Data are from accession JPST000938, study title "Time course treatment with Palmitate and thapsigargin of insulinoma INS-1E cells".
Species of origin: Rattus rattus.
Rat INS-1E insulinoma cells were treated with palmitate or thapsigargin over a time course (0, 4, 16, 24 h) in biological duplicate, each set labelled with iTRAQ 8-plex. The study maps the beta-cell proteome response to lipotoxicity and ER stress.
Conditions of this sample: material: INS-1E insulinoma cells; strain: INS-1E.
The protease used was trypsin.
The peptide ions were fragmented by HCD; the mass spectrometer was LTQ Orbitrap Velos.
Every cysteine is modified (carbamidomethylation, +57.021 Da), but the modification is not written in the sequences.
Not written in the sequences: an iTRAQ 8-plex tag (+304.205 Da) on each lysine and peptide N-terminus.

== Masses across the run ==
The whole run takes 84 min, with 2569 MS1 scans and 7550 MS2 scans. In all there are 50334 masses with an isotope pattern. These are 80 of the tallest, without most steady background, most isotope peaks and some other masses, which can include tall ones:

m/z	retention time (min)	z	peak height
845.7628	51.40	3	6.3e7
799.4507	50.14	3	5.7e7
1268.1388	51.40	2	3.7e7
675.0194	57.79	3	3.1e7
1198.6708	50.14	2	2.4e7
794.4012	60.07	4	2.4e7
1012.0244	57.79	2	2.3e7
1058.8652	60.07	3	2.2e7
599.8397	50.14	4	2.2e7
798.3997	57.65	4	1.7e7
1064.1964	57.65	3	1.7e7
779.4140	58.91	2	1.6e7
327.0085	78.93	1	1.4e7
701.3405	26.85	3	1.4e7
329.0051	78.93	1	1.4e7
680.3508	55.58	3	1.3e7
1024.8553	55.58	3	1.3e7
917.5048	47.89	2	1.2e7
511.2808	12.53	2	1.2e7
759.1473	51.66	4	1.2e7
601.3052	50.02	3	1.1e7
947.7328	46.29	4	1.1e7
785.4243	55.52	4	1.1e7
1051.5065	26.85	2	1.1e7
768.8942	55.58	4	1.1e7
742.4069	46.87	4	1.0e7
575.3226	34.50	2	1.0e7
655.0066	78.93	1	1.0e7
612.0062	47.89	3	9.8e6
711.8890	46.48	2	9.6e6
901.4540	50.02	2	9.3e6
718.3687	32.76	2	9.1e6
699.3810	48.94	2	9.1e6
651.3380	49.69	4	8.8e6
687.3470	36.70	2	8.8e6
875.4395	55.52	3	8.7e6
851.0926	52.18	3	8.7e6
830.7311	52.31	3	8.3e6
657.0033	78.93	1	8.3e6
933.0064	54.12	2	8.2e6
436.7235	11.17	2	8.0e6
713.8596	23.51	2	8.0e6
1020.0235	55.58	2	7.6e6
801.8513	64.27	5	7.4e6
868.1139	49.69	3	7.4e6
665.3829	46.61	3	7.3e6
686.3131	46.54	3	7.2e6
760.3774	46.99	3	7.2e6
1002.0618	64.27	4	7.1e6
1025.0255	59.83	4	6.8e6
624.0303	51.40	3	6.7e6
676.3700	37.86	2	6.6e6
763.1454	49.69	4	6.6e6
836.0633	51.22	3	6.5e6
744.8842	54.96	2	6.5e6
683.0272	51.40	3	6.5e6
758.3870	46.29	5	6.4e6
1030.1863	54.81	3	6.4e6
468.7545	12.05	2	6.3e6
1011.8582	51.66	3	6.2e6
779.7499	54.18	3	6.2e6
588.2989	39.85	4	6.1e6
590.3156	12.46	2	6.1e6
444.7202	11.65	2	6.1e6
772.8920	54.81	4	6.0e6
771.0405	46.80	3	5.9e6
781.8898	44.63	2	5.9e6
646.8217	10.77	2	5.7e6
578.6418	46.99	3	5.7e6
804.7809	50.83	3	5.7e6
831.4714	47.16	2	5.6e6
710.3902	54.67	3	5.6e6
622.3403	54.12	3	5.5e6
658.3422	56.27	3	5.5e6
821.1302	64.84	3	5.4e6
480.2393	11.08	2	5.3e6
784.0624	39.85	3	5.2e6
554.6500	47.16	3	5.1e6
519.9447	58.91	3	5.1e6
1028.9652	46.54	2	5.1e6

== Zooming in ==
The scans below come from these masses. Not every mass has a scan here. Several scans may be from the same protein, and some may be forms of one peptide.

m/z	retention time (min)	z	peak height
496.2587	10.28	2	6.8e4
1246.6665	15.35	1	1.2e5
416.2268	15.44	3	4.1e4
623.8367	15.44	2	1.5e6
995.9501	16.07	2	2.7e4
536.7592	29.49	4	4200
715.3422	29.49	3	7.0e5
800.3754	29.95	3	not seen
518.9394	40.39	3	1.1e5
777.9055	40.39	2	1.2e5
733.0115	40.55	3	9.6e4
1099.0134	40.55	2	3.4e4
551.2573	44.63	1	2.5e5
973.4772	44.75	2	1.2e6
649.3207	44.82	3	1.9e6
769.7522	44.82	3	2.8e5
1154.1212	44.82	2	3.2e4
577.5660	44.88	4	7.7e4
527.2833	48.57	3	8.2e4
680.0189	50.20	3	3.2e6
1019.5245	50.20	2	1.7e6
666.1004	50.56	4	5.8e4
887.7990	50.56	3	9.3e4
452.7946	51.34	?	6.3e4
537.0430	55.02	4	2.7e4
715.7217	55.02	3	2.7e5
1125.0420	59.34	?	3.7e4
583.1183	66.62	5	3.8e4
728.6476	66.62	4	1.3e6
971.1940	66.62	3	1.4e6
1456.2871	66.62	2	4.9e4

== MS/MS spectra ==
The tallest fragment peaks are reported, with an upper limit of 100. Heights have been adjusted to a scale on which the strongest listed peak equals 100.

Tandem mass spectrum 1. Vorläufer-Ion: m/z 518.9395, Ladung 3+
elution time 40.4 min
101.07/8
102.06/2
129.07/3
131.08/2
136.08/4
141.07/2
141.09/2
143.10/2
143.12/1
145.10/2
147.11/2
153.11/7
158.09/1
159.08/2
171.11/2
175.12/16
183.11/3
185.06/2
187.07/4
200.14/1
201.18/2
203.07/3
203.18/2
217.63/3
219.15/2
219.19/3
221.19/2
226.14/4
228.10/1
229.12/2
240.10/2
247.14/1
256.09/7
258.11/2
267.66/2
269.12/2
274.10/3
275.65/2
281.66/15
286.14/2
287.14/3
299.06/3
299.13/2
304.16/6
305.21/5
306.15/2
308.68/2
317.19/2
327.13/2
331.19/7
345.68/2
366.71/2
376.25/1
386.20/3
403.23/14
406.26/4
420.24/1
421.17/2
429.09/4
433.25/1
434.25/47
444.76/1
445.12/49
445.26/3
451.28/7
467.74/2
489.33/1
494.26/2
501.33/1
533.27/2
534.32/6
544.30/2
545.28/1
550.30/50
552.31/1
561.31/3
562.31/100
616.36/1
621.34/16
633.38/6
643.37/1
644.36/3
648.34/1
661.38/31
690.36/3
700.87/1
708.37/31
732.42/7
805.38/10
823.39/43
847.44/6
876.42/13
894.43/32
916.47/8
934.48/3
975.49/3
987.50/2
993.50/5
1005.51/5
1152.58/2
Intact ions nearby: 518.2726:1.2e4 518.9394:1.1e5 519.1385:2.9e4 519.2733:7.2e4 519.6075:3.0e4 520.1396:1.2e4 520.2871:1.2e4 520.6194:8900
Fragment matches:
y1	175.12
y2	304.16
y3	403.23
y4	550.30
y4++	275.65
y5	621.34
y6	708.37
y7	823.39
y8	894.43
y9	993.50
b1	434.25
b2	562.31
b3	661.38
b4	732.42
b5	847.44
b6	934.48
b7	1005.51
b8	1152.58
y1-NH3	158.09
y2-NH3	287.14
y3-NH3	386.20
y4-NH3	533.27
y6-H2O	690.36
y6-H2O++	345.68
y7-H2O	805.38
y8-H2O	876.42
y9-H2O	975.49
b2-H2O	544.30
b2-NH3	545.28
b3-H2O	643.37
b3-NH3	644.36
b6-H2O	916.47
b7-H2O	987.50
a1	406.26
a2	534.32
a3	633.38
int(SA-CO)	131.08
int(SA-H2O)	141.07
int(VA-CO)	143.12
int(SA)	159.08
int(VA)	171.11
int(N(deam)S-H2O)	185.06
int(AN(deam))	187.07
int(N(deam)S)	203.07
int(FV-CO)	219.15
int(VE)	229.12
int(FV)	247.14
int(AN(deam)S-H2O)	256.09
int(AN(deam)S)	274.10
int(VAN(deam))	286.14
int(SAF)	306.15
int(N(deam)SAF)	421.17
Imm-Q	101.07
Imm-E	102.06
tag ion	305.21
Sequence: EQVAN(deam)SAFVER
How sure: almost certain
Source protein: Heat shock protein HSP 90-beta (Hsp90ab1, P34058, Rattus norvegicus)

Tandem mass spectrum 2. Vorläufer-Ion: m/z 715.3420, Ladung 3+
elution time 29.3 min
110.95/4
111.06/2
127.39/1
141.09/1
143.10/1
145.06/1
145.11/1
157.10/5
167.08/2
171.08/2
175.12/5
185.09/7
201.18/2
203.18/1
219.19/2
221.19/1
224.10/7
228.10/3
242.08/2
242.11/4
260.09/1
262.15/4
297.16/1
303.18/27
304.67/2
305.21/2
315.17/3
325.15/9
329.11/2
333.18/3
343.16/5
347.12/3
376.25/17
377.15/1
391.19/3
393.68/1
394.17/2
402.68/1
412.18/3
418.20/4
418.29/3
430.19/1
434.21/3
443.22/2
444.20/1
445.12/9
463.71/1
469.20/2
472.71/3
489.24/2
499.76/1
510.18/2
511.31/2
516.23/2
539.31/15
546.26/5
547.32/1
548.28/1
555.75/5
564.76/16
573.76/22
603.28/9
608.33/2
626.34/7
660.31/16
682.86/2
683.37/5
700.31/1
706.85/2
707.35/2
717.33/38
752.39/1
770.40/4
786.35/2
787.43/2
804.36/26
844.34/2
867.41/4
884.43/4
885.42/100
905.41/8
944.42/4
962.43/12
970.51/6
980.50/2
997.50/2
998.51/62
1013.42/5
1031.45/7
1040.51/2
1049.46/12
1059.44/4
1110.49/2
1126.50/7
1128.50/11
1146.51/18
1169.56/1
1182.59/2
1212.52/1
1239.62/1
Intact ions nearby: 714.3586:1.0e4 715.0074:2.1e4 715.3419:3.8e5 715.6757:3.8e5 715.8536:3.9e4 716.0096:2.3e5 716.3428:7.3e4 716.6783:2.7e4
Fragment matches:
y1	175.12
y3	303.18
y4	418.20
y5	489.24
y6	546.26
y7	603.28
y8	660.31
y9	717.33
y10	804.36
y10++	402.68
y11	905.41
y12	962.43
y13	1049.46
y14	1146.51
y14++	573.76
b1	376.25
b2	539.31
b3	626.34
b4	683.37
b5	770.40
b6	885.42
b7	998.51
b9	1182.59
b10	1239.62
y9-NH3	700.31
y10-H2O	786.35
y10-H2O++	393.68
y10-NH3++	394.17
y11-H2O++	444.20
y12-H2O	944.42
y12-H2O++	472.71
y13-H2O	1031.45
y13-H2O++	516.23
y14-H2O	1128.50
y14-H2O++	564.76
b3-H2O	608.33
b5-H2O	752.39
b6-H2O	867.41
b7-H2O	980.50
a2	511.31
a7	970.51
int(SG)	145.06
int(PS-CO)	157.10
int(PS-H2O)	167.08
int(PS)	185.09
int(PSG-H2O)	224.10
int(GSD-H2O)	242.08
int(PSG)	242.11
int(GSD)	260.09
int(PSGT)	343.16
int(SGSD)	347.12
int(PSGTS)	430.19
tag ion	305.21
Sequence: AYSGSDLPSGTSGGGGADGAR
How sure: almost certain
Source protein: RING-type E3 ubiquitin transferase (Znrf2, A0ABK0LSC4, Rattus norvegicus)

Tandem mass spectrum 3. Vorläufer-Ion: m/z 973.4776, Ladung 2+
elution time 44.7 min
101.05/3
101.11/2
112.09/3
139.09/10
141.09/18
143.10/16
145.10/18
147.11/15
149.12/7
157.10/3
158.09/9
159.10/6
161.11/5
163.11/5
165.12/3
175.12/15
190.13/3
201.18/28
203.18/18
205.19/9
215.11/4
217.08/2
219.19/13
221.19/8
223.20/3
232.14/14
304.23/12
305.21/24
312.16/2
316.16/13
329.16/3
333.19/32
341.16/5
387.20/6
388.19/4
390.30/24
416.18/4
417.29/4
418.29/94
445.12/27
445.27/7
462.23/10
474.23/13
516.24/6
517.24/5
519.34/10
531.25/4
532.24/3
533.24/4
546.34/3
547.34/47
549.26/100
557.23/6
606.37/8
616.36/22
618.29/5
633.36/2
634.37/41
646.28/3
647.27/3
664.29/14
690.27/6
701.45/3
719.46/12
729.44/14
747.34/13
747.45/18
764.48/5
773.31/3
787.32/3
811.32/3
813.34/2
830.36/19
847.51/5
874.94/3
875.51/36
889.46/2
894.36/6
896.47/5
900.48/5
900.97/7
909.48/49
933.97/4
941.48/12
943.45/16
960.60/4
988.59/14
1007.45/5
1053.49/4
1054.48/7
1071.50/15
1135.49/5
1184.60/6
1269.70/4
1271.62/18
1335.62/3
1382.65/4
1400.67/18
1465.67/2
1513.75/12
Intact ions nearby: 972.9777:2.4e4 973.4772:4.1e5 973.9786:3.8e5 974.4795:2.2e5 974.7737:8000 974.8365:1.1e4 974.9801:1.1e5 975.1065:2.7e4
Fragment matches:
y1	175.12
y2	232.14
y3	333.19
y4	462.23
y5	549.26
y6	664.29
y7	811.32
b1	418.29
b2	547.34
b3	634.37
b4	747.45
b5	875.51
b6	988.59
y1-NH3	158.09
y2-NH3	215.11
y3-NH3	316.16
y5-H2O	531.25
y5-NH3	532.24
y6-H2O	646.28
y6-NH3	647.27
y7-CH4SO	747.34
y8-CH4SO	894.36
y9-CH4SO	1007.45
y10-CH4SO	1135.49
y12-CH4SO	1335.62
b3-H2O	616.36
b4-H2O	729.44
a1	390.30
a2	519.34
a3	606.37
a4	719.46
a5	847.51
a6	960.60
precursor-CH4SO++	941.48
int(ES)	217.08
Imm-R-NH3	112.09
tag ion	305.21
Sequence: IESIQLM(ox)M(ox)DSETGR
How sure: almost certain
Source protein: RNA-binding protein 39 (Rbm39, Q5BJP4, Rattus norvegicus)

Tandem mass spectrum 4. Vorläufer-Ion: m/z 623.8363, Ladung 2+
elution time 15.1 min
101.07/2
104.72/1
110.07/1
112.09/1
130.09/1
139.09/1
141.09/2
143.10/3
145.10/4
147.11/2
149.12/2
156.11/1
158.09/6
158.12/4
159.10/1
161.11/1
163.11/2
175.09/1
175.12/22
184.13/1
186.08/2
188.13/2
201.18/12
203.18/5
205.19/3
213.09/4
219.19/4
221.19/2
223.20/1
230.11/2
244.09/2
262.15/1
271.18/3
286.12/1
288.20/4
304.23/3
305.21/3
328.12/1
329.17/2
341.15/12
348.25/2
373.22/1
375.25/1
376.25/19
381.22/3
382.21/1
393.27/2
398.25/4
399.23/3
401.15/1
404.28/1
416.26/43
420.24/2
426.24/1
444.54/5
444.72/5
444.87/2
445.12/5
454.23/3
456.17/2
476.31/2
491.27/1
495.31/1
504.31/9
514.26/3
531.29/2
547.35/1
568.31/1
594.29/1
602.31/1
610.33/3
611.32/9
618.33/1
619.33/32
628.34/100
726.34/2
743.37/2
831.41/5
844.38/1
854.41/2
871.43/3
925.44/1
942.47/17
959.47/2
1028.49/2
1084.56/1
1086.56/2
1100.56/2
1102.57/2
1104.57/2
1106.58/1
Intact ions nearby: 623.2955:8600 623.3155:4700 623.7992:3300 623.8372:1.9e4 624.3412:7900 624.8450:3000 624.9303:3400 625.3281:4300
Fragment matches:
y1	175.12
y2	288.20
y3	416.26
y4	531.29
y5	628.34
y6	743.37
y7	871.43
b1	376.25
b2	504.31
b3	619.33
b5	831.41
b6	959.47
y1-NH3	158.09
y2-NH3	271.18
y3-H2O	398.25
y3-NH3	399.23
y4-NH3	514.26
y5-H2O	610.33
y5-NH3	611.32
y6-NH3	726.34
y7-NH3	854.41
b3-NH3	602.31
a1	348.25
a2	476.31
int(DP)	213.09
int(QD)	244.09
int(DPD)	328.12
int(QDP)	341.15
int(PDQL)	454.23
int(QDPD)	456.17
Imm-Q	101.07
Imm-R-NH3	112.09
tag ion	305.21
Sequence: AQDPDQLR
How sure: almost certain
Source protein: Dipeptidyl peptidase 3 (Dpp3, O55096, Rattus norvegicus)

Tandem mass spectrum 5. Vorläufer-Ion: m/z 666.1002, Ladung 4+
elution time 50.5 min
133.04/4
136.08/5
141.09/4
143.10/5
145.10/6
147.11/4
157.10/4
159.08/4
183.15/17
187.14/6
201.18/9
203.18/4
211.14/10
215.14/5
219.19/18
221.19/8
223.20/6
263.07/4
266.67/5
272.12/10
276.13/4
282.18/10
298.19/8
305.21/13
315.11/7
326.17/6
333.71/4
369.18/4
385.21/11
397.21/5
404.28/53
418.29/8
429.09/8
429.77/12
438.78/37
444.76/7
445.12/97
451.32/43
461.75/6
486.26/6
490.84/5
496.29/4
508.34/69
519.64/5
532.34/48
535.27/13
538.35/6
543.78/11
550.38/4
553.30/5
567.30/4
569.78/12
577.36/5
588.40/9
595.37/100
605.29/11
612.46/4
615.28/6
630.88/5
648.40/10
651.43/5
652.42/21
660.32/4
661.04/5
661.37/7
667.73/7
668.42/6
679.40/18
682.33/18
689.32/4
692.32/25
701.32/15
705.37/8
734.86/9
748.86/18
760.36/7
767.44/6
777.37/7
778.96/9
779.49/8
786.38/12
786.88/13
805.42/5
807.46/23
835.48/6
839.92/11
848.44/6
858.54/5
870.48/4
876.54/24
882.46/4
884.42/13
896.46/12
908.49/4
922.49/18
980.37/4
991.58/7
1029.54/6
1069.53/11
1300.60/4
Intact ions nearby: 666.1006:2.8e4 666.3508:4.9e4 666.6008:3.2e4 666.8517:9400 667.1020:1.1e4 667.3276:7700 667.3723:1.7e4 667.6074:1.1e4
Fragment matches:
y1	451.32
y2	508.34
y3	595.37
y3++	298.19
y4++	333.71
y5	779.49
y6	876.54
y6++	438.78
y7	991.58
y7++	496.29
y10++	630.88
b1	404.28
b2	532.34
b3	679.40
b4	807.46
b5	922.49
b6	1069.53
b8	1300.60
y3-H2O	577.36
y4-H2O	648.40
y6-H2O	858.54
y6-H2O++	429.77
int(GV)	157.10
int(AS)	159.08
int(PL-CO)	183.15
int(TI-CO)	187.14
int(PL)	211.14
int(TI)	215.14
int(DM(ox))	263.07
int(GVD)	272.12
int(QF)	276.13
int(PLA)	282.18
int(DPL)	326.17
int(IGVD)	385.21
int(DPLA)	397.21
Imm-C(cam)	133.04
tag ion	305.21
Sequence: VQFQDM(ox)CATIGVDPLASGK
How sure: almost certain
Source protein: Vacuolar-sorting protein SNF8 (Snf8, Q5RK19, Rattus norvegicus)

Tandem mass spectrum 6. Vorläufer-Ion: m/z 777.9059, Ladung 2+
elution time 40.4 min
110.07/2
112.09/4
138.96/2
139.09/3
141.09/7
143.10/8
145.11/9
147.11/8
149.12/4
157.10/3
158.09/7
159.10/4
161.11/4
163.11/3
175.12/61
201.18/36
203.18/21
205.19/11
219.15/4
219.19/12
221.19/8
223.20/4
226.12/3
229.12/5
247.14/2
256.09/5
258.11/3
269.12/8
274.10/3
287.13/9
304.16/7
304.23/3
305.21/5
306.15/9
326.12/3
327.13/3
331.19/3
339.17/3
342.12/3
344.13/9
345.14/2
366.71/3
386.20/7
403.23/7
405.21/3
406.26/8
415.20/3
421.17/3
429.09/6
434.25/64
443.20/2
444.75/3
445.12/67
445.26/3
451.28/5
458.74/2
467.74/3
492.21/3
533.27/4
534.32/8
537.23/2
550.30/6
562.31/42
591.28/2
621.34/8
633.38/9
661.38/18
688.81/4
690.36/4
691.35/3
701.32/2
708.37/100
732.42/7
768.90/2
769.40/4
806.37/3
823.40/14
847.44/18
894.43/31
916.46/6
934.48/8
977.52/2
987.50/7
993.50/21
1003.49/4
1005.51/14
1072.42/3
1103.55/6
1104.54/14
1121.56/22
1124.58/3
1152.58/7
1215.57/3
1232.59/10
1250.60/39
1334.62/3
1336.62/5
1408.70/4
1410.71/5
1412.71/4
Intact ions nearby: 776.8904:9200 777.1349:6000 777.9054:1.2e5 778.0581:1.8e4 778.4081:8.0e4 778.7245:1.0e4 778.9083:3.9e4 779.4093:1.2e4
The same neutral mass as scan 1, in a different charge state and at about the same time. Shared peaks include scan 1's y2, y3, y4, y5, y6, y7, y8 and y9.
Fragment matches:
y1	175.12
y2	304.16
y3	403.23
y4	550.30
y5	621.34
y6	708.37
y7	823.40
y8	894.43
y9	993.50
y10	1121.56
b1	434.25
b2	562.31
b3	661.38
b4	732.42
b5	847.44
b6	934.48
b7	1005.51
b8	1152.58
y1-NH3	158.09
y2-NH3	287.13
y3-NH3	386.20
y4-NH3	533.27
y6-H2O	690.36
y7-NH3	806.37
y10-H2O	1103.55
y10-NH3	1104.54
b6-H2O	916.46
b7-H2O	987.50
a1	406.26
a2	534.32
a3	633.38
a7	977.52
a8	1124.58
precursor-H2O++	768.90
precursor-NH3++	769.40
int(FV-CO)	219.15
int(VE)	229.12
int(FV)	247.14
int(AN(deam)S-H2O)	256.09
int(AN(deam)S)	274.10
int(SAF)	306.15
int(AN(deam)SA)	345.14
int(SAFV)	405.21
int(N(deam)SAF)	421.17
Imm-R-NH3	112.09
tag ion	305.21
y6-H2O isotope	691.35
Sequence: EQVAN(deam)SAFVER
How sure: almost certain
Source protein: Heat shock protein HSP 90-beta (Hsp90ab1, P34058, Rattus norvegicus)

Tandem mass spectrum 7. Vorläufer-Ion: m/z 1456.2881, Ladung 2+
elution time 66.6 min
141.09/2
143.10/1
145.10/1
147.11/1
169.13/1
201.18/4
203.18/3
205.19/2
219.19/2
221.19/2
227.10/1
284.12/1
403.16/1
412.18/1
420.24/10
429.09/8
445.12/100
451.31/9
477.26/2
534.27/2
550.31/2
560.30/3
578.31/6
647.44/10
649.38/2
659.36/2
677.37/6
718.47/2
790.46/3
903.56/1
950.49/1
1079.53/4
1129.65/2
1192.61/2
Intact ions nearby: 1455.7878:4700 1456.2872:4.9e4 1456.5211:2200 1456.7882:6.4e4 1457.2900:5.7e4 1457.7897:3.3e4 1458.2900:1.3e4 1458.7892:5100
Fragment matches:
y1	451.31
y3	647.44
y4	718.47
y6	903.56
y8	1129.65
b1	420.24
b2	477.26
b3	578.31
b4	677.37
b5	790.46
b6	950.49
b7	1079.53
b8	1192.61
b3-H2O	560.30
b4-H2O	659.36
a3	550.31
a4	649.38
int(PEG)	284.12
int(LCE)	403.16
int(PEGQ)	412.18
Sequence: DGTVLCELINSLYPEGQAPVK
How sure: almost certain
Source protein: Transgelin-2 (Tagln2, Q5XFX0, Rattus norvegicus)

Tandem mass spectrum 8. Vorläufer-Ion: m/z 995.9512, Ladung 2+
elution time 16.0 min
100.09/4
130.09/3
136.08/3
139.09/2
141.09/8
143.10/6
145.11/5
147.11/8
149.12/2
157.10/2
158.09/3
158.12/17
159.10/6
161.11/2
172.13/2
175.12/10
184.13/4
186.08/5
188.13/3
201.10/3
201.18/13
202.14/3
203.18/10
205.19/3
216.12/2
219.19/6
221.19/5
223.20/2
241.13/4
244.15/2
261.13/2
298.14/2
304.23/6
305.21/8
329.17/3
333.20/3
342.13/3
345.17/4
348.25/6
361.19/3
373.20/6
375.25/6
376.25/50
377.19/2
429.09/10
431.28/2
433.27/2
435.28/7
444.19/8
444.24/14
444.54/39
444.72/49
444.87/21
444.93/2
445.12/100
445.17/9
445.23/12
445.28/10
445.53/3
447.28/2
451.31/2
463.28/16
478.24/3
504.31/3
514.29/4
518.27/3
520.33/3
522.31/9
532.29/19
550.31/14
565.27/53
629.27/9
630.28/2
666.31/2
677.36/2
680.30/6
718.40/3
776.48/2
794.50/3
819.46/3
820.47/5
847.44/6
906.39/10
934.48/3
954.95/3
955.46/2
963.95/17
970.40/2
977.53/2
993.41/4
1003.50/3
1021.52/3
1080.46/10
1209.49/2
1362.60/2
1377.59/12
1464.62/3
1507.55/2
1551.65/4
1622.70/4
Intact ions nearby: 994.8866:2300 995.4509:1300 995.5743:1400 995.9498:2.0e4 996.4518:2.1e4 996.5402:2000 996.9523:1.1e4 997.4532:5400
Fragment matches:
y1	175.12
y5	629.27
y8	970.40
b1	376.25
b2	463.28
b3	550.31
b5	718.40
b6	847.44
b7	934.48
b8	1021.52
b11	1362.60
y1-NH3	158.09
y4-CH4SO	478.24
y5-CH4SO	565.27
y6-CH4SO	680.30
y8-CH4SO	906.39
y9-CH4SO	993.41
y10-CH4SO	1080.46
y11-CH4SO	1209.49
y13-CH4SO	1377.59
y14-CH4SO	1464.62
y15-CH4SO	1551.65
b2-H2O	445.28
b3-H2O	532.29
b8-H2O	1003.50
a1	348.25
a2	435.28
a3	522.31
a6	819.46
precursor-CH4SO++	963.95
int(PAE)	298.14
int(PED)	342.13
Imm-Y	136.08
tag ion	305.21
y5 isotope	630.28
Sequence: ASSPAESSPEDSGYM(ox)R
How sure: almost certain
Source protein: Insulin receptor substrate 2 (Irs2, F1MAL5, Rattus norvegicus)

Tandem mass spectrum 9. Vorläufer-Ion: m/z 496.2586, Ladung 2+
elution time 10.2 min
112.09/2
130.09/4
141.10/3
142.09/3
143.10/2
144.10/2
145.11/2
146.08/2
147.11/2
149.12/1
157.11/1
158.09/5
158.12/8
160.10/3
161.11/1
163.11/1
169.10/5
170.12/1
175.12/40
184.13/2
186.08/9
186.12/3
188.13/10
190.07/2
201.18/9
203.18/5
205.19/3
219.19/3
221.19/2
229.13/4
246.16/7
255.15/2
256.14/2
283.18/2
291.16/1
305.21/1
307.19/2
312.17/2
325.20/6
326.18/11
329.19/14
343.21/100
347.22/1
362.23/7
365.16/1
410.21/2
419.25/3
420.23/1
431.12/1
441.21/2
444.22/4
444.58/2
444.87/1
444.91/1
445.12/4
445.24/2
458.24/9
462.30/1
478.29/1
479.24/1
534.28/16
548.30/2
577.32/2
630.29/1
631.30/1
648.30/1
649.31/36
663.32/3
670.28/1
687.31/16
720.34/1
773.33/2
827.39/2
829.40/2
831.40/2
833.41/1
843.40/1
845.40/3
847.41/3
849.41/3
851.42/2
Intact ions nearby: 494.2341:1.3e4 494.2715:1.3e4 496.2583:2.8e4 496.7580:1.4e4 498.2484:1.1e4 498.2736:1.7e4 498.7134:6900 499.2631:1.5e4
Fragment matches:
y1	175.12
y2	246.16
y3	343.21
y4	458.24
y6	630.29
b1	362.23
b2	419.25
b3	534.28
b4	649.31
y1-H2O	157.11
y1-NH3	158.09
y2-NH3	229.13
y3-H2O	325.20
y3-NH3	326.18
y4-NH3	441.21
b4-H2O	631.30
int(PA-CO)	141.10
int(PA)	169.10
Imm-R-NH3	112.09
tag ion	305.21
Sequence: GGDDPAR
How sure: almost certain
Source protein: N(4)-(Beta-N-acetylglucosaminyl)-L-asparaginase (Aga, P30919, Rattus norvegicus)

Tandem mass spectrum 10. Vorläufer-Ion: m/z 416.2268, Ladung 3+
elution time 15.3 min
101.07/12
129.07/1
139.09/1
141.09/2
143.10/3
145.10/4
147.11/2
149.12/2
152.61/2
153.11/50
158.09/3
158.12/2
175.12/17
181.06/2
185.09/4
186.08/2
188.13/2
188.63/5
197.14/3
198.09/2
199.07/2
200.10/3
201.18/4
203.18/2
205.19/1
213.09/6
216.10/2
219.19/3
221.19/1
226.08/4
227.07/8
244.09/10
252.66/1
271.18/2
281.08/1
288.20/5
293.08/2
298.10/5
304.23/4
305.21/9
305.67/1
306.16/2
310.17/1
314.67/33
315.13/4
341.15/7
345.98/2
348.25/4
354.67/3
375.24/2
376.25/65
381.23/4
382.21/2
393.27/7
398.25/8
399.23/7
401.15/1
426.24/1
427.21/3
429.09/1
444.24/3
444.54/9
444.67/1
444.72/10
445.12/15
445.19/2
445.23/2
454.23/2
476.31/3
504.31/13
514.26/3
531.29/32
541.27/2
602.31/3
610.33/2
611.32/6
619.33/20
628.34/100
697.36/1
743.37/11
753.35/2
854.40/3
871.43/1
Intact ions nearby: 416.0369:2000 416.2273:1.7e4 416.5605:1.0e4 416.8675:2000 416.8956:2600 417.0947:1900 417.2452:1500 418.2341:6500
Same neutral mass as scan 4, at another charge and at about the same time. Shared peaks include that scan's b2, b3, y1, y2, y4, y5, y6 and y7.
Fragment matches:
y1	175.12
y2	288.20
y4	531.29
y5	628.34
y5++	314.67
y6	743.37
y7	871.43
b1	376.25
b2	504.31
b3	619.33
y1-NH3	158.09
y2-NH3	271.18
y3-H2O	398.25
y3-NH3	399.23
y4-NH3	514.26
y5-H2O	610.33
y5-NH3	611.32
y5-H2O++	305.67
y5-NH3++	306.16
y7-NH3	854.40
y7-H2O++	427.21
b3-NH3	602.31
a1	348.25
a2	476.31
int(DP-CO)	185.09
int(DP)	213.09
int(QD-CO)	216.10
int(QD)	244.09
int(QDP)	341.15
int(PDQL)	454.23
Imm-Q	101.07
tag ion	305.21
Sequence: AQDPDQLR
How sure: almost certain
Source protein: Dipeptidyl peptidase 3 (Dpp3, O55096, Rattus norvegicus)

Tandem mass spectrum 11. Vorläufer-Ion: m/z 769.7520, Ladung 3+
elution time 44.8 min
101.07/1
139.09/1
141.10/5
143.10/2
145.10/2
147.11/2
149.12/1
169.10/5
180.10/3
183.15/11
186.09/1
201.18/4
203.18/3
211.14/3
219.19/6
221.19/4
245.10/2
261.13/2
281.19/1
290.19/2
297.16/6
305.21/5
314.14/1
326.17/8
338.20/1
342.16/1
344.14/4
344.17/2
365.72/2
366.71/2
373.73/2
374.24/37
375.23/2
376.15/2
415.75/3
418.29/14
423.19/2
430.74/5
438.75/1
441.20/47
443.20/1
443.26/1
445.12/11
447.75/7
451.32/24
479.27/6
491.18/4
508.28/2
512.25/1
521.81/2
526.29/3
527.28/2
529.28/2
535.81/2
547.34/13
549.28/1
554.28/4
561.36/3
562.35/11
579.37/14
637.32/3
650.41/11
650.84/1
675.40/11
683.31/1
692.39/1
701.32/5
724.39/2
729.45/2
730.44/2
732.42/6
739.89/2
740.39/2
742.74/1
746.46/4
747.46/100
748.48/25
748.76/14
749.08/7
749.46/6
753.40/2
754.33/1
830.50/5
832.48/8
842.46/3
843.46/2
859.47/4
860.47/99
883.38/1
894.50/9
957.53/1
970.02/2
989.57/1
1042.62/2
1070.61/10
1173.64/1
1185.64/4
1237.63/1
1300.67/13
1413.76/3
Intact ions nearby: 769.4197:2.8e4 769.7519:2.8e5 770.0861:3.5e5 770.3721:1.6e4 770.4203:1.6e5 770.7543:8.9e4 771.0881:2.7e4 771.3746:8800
Fragment matches:
y1	451.32
y2	579.37
y2++	290.19
y3	650.41
y4	747.46
y4++	374.24
y5	894.50
y5++	447.75
y8	1237.63
y10++	724.39
b1	418.29
b2	547.34
b3	675.40
b4	732.42
b5	860.47
b6	957.53
b7	1070.61
b8	1185.64
b9	1300.67
b10	1413.76
y2-H2O	561.36
y2-NH3	562.35
y4-H2O	729.45
y4-NH3	730.44
y4-NH3++	365.72
y5-CH4SO	830.50
y5-CH4SO++	415.75
y8-CH4SO	1173.64
y10-CH4SO++	692.39
b5-H2O	842.46
b5-NH3	843.46
a5	832.48
a7	1042.62
int(PA-CO)	141.10
int(PA)	169.10
int(PI-CO)	183.15
int(QG)	186.09
int(PI)	211.14
int(M(ox)P)	245.10
int(LM(ox))	261.13
int(PAQ)	297.16
int(QGQ)	314.14
int(PID)	326.17
int(IDD)	344.14
int(DLM(ox))	376.15
int(PIDD)	441.20
int(DDLM(ox))	491.18
int(PIDDL)	554.28
int(PIDDLM(ox))	701.32
Imm-Q	101.07
tag ion	305.21
y4 isotope	748.48
Sequence: LEQGQPIDDLM(ox)PAQK
How sure: almost certain
Source protein: Creatine kinase B-type (Ckb, P07335, Rattus norvegicus)

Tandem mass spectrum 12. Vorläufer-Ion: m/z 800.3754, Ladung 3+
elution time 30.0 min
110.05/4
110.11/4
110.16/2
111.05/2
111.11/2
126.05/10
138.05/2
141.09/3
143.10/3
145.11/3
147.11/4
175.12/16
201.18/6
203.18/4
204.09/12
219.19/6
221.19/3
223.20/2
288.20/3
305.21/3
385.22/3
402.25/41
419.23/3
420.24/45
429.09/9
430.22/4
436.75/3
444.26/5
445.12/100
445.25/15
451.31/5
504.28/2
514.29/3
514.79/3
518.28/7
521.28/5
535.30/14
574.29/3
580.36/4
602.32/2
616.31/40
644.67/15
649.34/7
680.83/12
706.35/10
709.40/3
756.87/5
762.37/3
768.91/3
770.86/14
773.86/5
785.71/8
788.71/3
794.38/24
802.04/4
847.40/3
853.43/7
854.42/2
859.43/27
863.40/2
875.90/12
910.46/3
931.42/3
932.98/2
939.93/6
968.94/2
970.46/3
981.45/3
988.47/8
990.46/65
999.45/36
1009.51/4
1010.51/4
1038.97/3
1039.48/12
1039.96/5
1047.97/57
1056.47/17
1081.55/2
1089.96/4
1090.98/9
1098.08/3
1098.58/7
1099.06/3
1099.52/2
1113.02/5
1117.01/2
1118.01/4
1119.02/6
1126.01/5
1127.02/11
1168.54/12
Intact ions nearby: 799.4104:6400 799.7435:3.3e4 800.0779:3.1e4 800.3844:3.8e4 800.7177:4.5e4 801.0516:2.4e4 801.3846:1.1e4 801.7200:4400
Fragment matches:
y1	175.12
y2	288.20
y3	402.25
y5	574.29
y7	762.37
y8	859.43
y8++	430.22
y9	988.47
y11++	616.31
y12++	680.83
y14++	773.86
y15++	847.40
y16++	875.90
y17++	939.93
y18++	990.46
b1	420.24
b2	521.28
b3	649.34
b5	853.43
b6	910.46
b8	1168.54
b11++	770.86
b16++	999.45
b17++	1056.47
b18++	1113.02
y3-NH3	385.22
y9-H2O	970.46
y17-NH3++	931.42
y18-H2O++	981.45
b17-NH3++	1047.97
precursor-H2O+++	794.38
tag ion	305.21
b5 isotope	854.42
Sequence: DTQGFGEESREPSTGDNIR
How sure: highly likely
Source protein: Small integral membrane protein 7 (Smim7, B0BN70, Rattus norvegicus)

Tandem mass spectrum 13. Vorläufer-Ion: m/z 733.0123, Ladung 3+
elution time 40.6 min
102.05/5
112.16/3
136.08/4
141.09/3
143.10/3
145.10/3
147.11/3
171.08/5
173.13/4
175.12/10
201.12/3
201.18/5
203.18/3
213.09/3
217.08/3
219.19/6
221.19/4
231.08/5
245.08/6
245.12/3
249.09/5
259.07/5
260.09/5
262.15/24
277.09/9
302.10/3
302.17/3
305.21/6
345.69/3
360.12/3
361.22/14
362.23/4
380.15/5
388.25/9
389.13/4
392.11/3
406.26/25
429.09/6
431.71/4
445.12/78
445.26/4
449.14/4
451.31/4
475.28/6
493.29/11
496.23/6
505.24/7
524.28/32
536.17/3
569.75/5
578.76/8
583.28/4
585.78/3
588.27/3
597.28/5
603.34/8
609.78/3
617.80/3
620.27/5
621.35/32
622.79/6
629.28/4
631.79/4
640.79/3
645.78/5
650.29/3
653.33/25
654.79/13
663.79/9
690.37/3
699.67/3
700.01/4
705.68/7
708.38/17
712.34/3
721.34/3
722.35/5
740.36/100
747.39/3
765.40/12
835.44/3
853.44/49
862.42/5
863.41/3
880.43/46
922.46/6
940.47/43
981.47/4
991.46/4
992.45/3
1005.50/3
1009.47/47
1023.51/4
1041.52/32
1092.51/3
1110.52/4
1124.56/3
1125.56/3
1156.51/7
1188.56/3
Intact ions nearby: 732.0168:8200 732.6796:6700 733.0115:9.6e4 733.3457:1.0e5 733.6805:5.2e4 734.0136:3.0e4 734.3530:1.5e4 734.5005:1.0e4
Fragment matches:
y1	175.12
y2	262.15
y3	361.22
y4	524.28
y5	653.33
y6	740.36
y7	853.44
y8	940.47
y9	1041.52
y10	1188.56
b1	406.26
b2	493.29
b3	621.35
b4	708.38
b5	765.40
b6	880.43
b7	1009.47
b8	1156.51
y2-NH3	245.12
y6-H2O	722.35
y8-H2O	922.46
y9-H2O	1023.51
y10-CH4SO	1124.56
y10-H2O++	585.78
b2-H2O	475.28
b3-H2O	603.34
b4-H2O	690.37
b5-H2O	747.39
b6-H2O	862.42
b7-H2O	991.46
b7-NH3	992.45
b8-CH4SO	1092.51
a7	981.47
int(SL-CO)	173.13
int(SL)	201.12
int(SE)	217.08
int(M(ox)T-H2O)	231.08
int(DE)	245.08
int(M(ox)T)	249.09
int(EM(ox)-H2O)	259.07
int(SGD)	260.09
int(EM(ox))	277.09
int(GDE)	302.10
int(TSL)	302.17
int(SEY)	380.15
int(SGDE)	389.13
int(DEM(ox))	392.11
int(GDEM(ox))	449.14
Imm-E	102.05
Imm-Y	136.08
tag ion	305.21
y3 isotope	362.23
b6-H2O isotope	863.41
y10-CH4SO isotope	1125.56
Sequence: TSQSGDEM(ox)TSLSEYVSR
How sure: almost certain
Source protein: Heat shock protein HSP 90-beta (Hsp90ab1, P34058, Rattus norvegicus)

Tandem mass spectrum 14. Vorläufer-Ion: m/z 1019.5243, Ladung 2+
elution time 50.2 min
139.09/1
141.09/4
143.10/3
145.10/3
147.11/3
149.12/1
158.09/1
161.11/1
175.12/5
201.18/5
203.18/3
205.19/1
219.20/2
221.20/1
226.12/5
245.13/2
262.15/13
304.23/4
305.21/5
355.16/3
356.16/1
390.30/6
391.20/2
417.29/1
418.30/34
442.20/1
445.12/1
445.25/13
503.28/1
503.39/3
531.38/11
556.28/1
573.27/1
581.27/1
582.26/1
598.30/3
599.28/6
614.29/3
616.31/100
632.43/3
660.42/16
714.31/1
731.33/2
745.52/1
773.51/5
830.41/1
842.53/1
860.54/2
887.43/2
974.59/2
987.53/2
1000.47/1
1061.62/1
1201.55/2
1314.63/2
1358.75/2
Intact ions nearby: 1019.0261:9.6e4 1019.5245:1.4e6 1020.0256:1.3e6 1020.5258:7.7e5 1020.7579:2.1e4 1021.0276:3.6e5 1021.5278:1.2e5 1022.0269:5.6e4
Fragment matches:
y1	175.12
y2	262.15
y3	391.20
y5	616.31
y6	731.33
y7	830.41
b1	418.30
b2	531.38
b3	660.42
b4	773.51
b5	860.54
b6	974.59
b7	1061.62
y1-NH3	158.09
y2-NH3	245.13
y5-H2O	598.30
y5-NH3	599.28
y6-NH3	714.31
y9-CH4SO	1000.47
y11-CH4SO	1201.55
y12-CH4SO	1314.63
b5-H2O	842.53
b10-CH4SO	1358.75
a1	390.30
a2	503.39
a3	632.43
a4	745.52
precursor-CH4SO++	987.53
int(PQ)	226.12
int(PQE)	355.16
int(PQES)	442.20
tag ion	305.21
int(PQE) isotope	356.16
Sequence: LLELSNSM(ox)VDPQESR
How sure: almost certain
Source protein: GPRIN family member 3 (Gprin3, A0ABK0LZG4, Rattus norvegicus)

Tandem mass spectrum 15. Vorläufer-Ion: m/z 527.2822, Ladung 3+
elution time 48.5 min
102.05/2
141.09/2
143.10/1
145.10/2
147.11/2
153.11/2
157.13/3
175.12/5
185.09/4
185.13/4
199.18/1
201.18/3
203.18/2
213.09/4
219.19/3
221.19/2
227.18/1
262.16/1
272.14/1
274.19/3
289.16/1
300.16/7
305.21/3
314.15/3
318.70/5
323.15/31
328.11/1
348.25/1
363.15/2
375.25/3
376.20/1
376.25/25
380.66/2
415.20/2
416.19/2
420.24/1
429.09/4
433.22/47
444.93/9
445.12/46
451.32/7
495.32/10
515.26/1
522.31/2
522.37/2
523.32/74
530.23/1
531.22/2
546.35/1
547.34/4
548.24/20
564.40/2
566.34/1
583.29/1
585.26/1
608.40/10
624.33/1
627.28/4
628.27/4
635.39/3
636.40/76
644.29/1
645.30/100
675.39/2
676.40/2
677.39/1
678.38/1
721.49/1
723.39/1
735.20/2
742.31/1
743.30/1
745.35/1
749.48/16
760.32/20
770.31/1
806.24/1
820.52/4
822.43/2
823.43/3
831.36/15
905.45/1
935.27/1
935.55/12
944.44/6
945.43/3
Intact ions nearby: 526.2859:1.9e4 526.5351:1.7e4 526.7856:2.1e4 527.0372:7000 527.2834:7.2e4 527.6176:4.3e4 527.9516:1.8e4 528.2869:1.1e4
Fragment matches:
y1	175.12
y2	289.16
y3	376.20
y4	433.22
y5	548.24
y6	645.30
y6++	323.15
y7	760.32
y7++	380.66
y8	831.36
y8++	416.19
y9	944.44
b1	376.25
b2	523.32
b3	636.40
b4	749.48
b5	820.52
b6	935.55
y2-NH3	272.14
y4-H2O	415.20
y5-H2O	530.23
y5-NH3	531.22
y6-H2O	627.28
y6-NH3	628.27
y6-H2O++	314.15
y7-H2O	742.31
y7-NH3	743.30
a1	348.25
a2	495.32
a3	608.40
a4	721.49
int(LA-CO)	157.13
int(DP-CO)	185.09
int(LA)	185.13
int(IL-CO)	199.18
int(DP)	213.09
int(IL)	227.18
int(LAD)	300.16
int(DPD)	328.11
tag ion	305.21
Sequence: AFILADPDGSNR
How sure: almost certain
Source protein: Neutral ceramidase (Asah2, Q91XT9, Rattus norvegicus)

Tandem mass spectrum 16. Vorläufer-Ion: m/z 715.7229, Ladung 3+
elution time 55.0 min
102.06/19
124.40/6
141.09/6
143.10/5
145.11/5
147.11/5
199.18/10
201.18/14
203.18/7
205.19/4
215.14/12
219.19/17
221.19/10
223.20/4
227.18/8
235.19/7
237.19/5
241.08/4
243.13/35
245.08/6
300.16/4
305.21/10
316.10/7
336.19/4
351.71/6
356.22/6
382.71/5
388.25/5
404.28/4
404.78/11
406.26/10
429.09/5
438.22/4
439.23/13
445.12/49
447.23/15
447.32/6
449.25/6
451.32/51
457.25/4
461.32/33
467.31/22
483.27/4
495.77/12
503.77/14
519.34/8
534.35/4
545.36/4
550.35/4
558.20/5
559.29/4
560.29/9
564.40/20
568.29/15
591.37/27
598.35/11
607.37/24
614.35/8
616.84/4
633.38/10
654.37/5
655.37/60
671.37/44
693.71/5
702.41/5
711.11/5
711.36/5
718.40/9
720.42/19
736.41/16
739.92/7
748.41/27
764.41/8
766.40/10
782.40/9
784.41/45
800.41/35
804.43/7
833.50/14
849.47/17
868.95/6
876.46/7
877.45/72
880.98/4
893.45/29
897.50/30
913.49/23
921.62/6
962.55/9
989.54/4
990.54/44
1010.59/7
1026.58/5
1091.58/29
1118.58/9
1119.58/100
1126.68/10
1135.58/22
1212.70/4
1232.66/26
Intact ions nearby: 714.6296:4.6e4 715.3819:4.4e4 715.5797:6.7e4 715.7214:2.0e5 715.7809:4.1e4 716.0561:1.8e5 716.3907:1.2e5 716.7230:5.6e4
Fragment matches:
y1	451.32
y2	614.35
y3	671.37
y3++	336.19
y4	800.41
y5	913.49
y5++	457.25
y6	1026.58
b1	406.26
b2	519.34
b3	633.38
b4	748.41
b5	877.45
b6	990.54
b7	1119.58
b8	1232.66
y4-H2O	782.40
a4	720.42
a6	962.55
a7	1091.58
int(IEG)	300.16
int(LEI)	356.22
Imm-E	102.06
tag ion	305.21
Sequence: TLNDELEIIEGM(diox)K
How sure: highly likely
Source protein: 60 kDa heat shock protein, mitochondrial (Hspd1, P63039, Rattus norvegicus)

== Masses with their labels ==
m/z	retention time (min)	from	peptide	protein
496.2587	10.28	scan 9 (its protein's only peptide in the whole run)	GGDDPAR	Aga (rests on one peptide)
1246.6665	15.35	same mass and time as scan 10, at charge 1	AQDPDQLR	Dpp3
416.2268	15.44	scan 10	AQDPDQLR	Dpp3
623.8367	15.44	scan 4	AQDPDQLR	Dpp3
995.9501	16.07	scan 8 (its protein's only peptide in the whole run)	ASSPAESSPEDSGYM(ox)R	Irs2 (rests on one peptide)
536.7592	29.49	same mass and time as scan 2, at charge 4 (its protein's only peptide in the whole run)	AYSGSDLPSGTSGGGGADGAR	Znrf2 (rests on one peptide)
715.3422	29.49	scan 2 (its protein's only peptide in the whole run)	AYSGSDLPSGTSGGGGADGAR	Znrf2 (rests on one peptide)
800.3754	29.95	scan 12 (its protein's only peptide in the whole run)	DTQGFGEESREPSTGDNIR	Smim7 (rests on one peptide)
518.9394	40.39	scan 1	EQVAN(deam)SAFVER	Hsp90ab1
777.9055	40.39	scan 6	EQVAN(deam)SAFVER	Hsp90ab1
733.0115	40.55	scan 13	TSQSGDEM(ox)TSLSEYVSR	Hsp90ab1
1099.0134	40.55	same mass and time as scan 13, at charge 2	TSQSGDEM(ox)TSLSEYVSR	Hsp90ab1
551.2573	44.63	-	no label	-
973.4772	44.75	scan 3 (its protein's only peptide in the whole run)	IESIQLM(ox)M(ox)DSETGR	Rbm39 (rests on one peptide)
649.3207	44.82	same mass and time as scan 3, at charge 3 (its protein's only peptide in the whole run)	IESIQLM(ox)M(ox)DSETGR	Rbm39 (rests on one peptide)
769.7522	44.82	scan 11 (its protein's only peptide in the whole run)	LEQGQPIDDLM(ox)PAQK	Ckb (rests on one peptide)
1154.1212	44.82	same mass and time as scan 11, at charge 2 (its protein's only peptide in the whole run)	LEQGQPIDDLM(ox)PAQK	Ckb (rests on one peptide)
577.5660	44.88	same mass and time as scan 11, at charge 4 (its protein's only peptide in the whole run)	LEQGQPIDDLM(ox)PAQK	Ckb (rests on one peptide)
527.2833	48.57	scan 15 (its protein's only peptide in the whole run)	AFILADPDGSNR	Asah2 (rests on one peptide)
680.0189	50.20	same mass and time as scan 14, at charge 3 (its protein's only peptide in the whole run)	LLELSNSM(ox)VDPQESR	Gprin3 (rests on one peptide)
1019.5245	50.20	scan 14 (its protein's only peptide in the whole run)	LLELSNSM(ox)VDPQESR	Gprin3 (rests on one peptide)
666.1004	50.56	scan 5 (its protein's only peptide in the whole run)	VQFQDM(ox)CATIGVDPLASGK	Snf8 (rests on one peptide)
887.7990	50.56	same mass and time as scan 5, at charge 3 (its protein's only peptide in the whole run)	VQFQDM(ox)CATIGVDPLASGK	Snf8 (rests on one peptide)
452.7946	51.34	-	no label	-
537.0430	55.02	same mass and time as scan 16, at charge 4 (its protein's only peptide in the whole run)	TLNDELEIIEGM(diox)K	Hspd1 (rests on one peptide)
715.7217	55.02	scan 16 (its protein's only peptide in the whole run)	TLNDELEIIEGM(diox)K	Hspd1 (rests on one peptide)
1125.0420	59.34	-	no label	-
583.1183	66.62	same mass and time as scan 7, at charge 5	DGTVLCELINSLYPEGQAPVK	Tagln2
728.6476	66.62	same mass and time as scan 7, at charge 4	DGTVLCELINSLYPEGQAPVK	Tagln2
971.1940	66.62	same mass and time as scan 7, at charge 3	DGTVLCELINSLYPEGQAPVK	Tagln2
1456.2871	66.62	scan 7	DGTVLCELINSLYPEGQAPVK	Tagln2

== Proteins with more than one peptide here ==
- Scans 1, 6 and 13: 2 peptides of Heat shock protein HSP 90-beta (Hsp90ab1, P34058, Rattus norvegicus). These scans cover residues 459-475 and 492-502 of its 724 residues.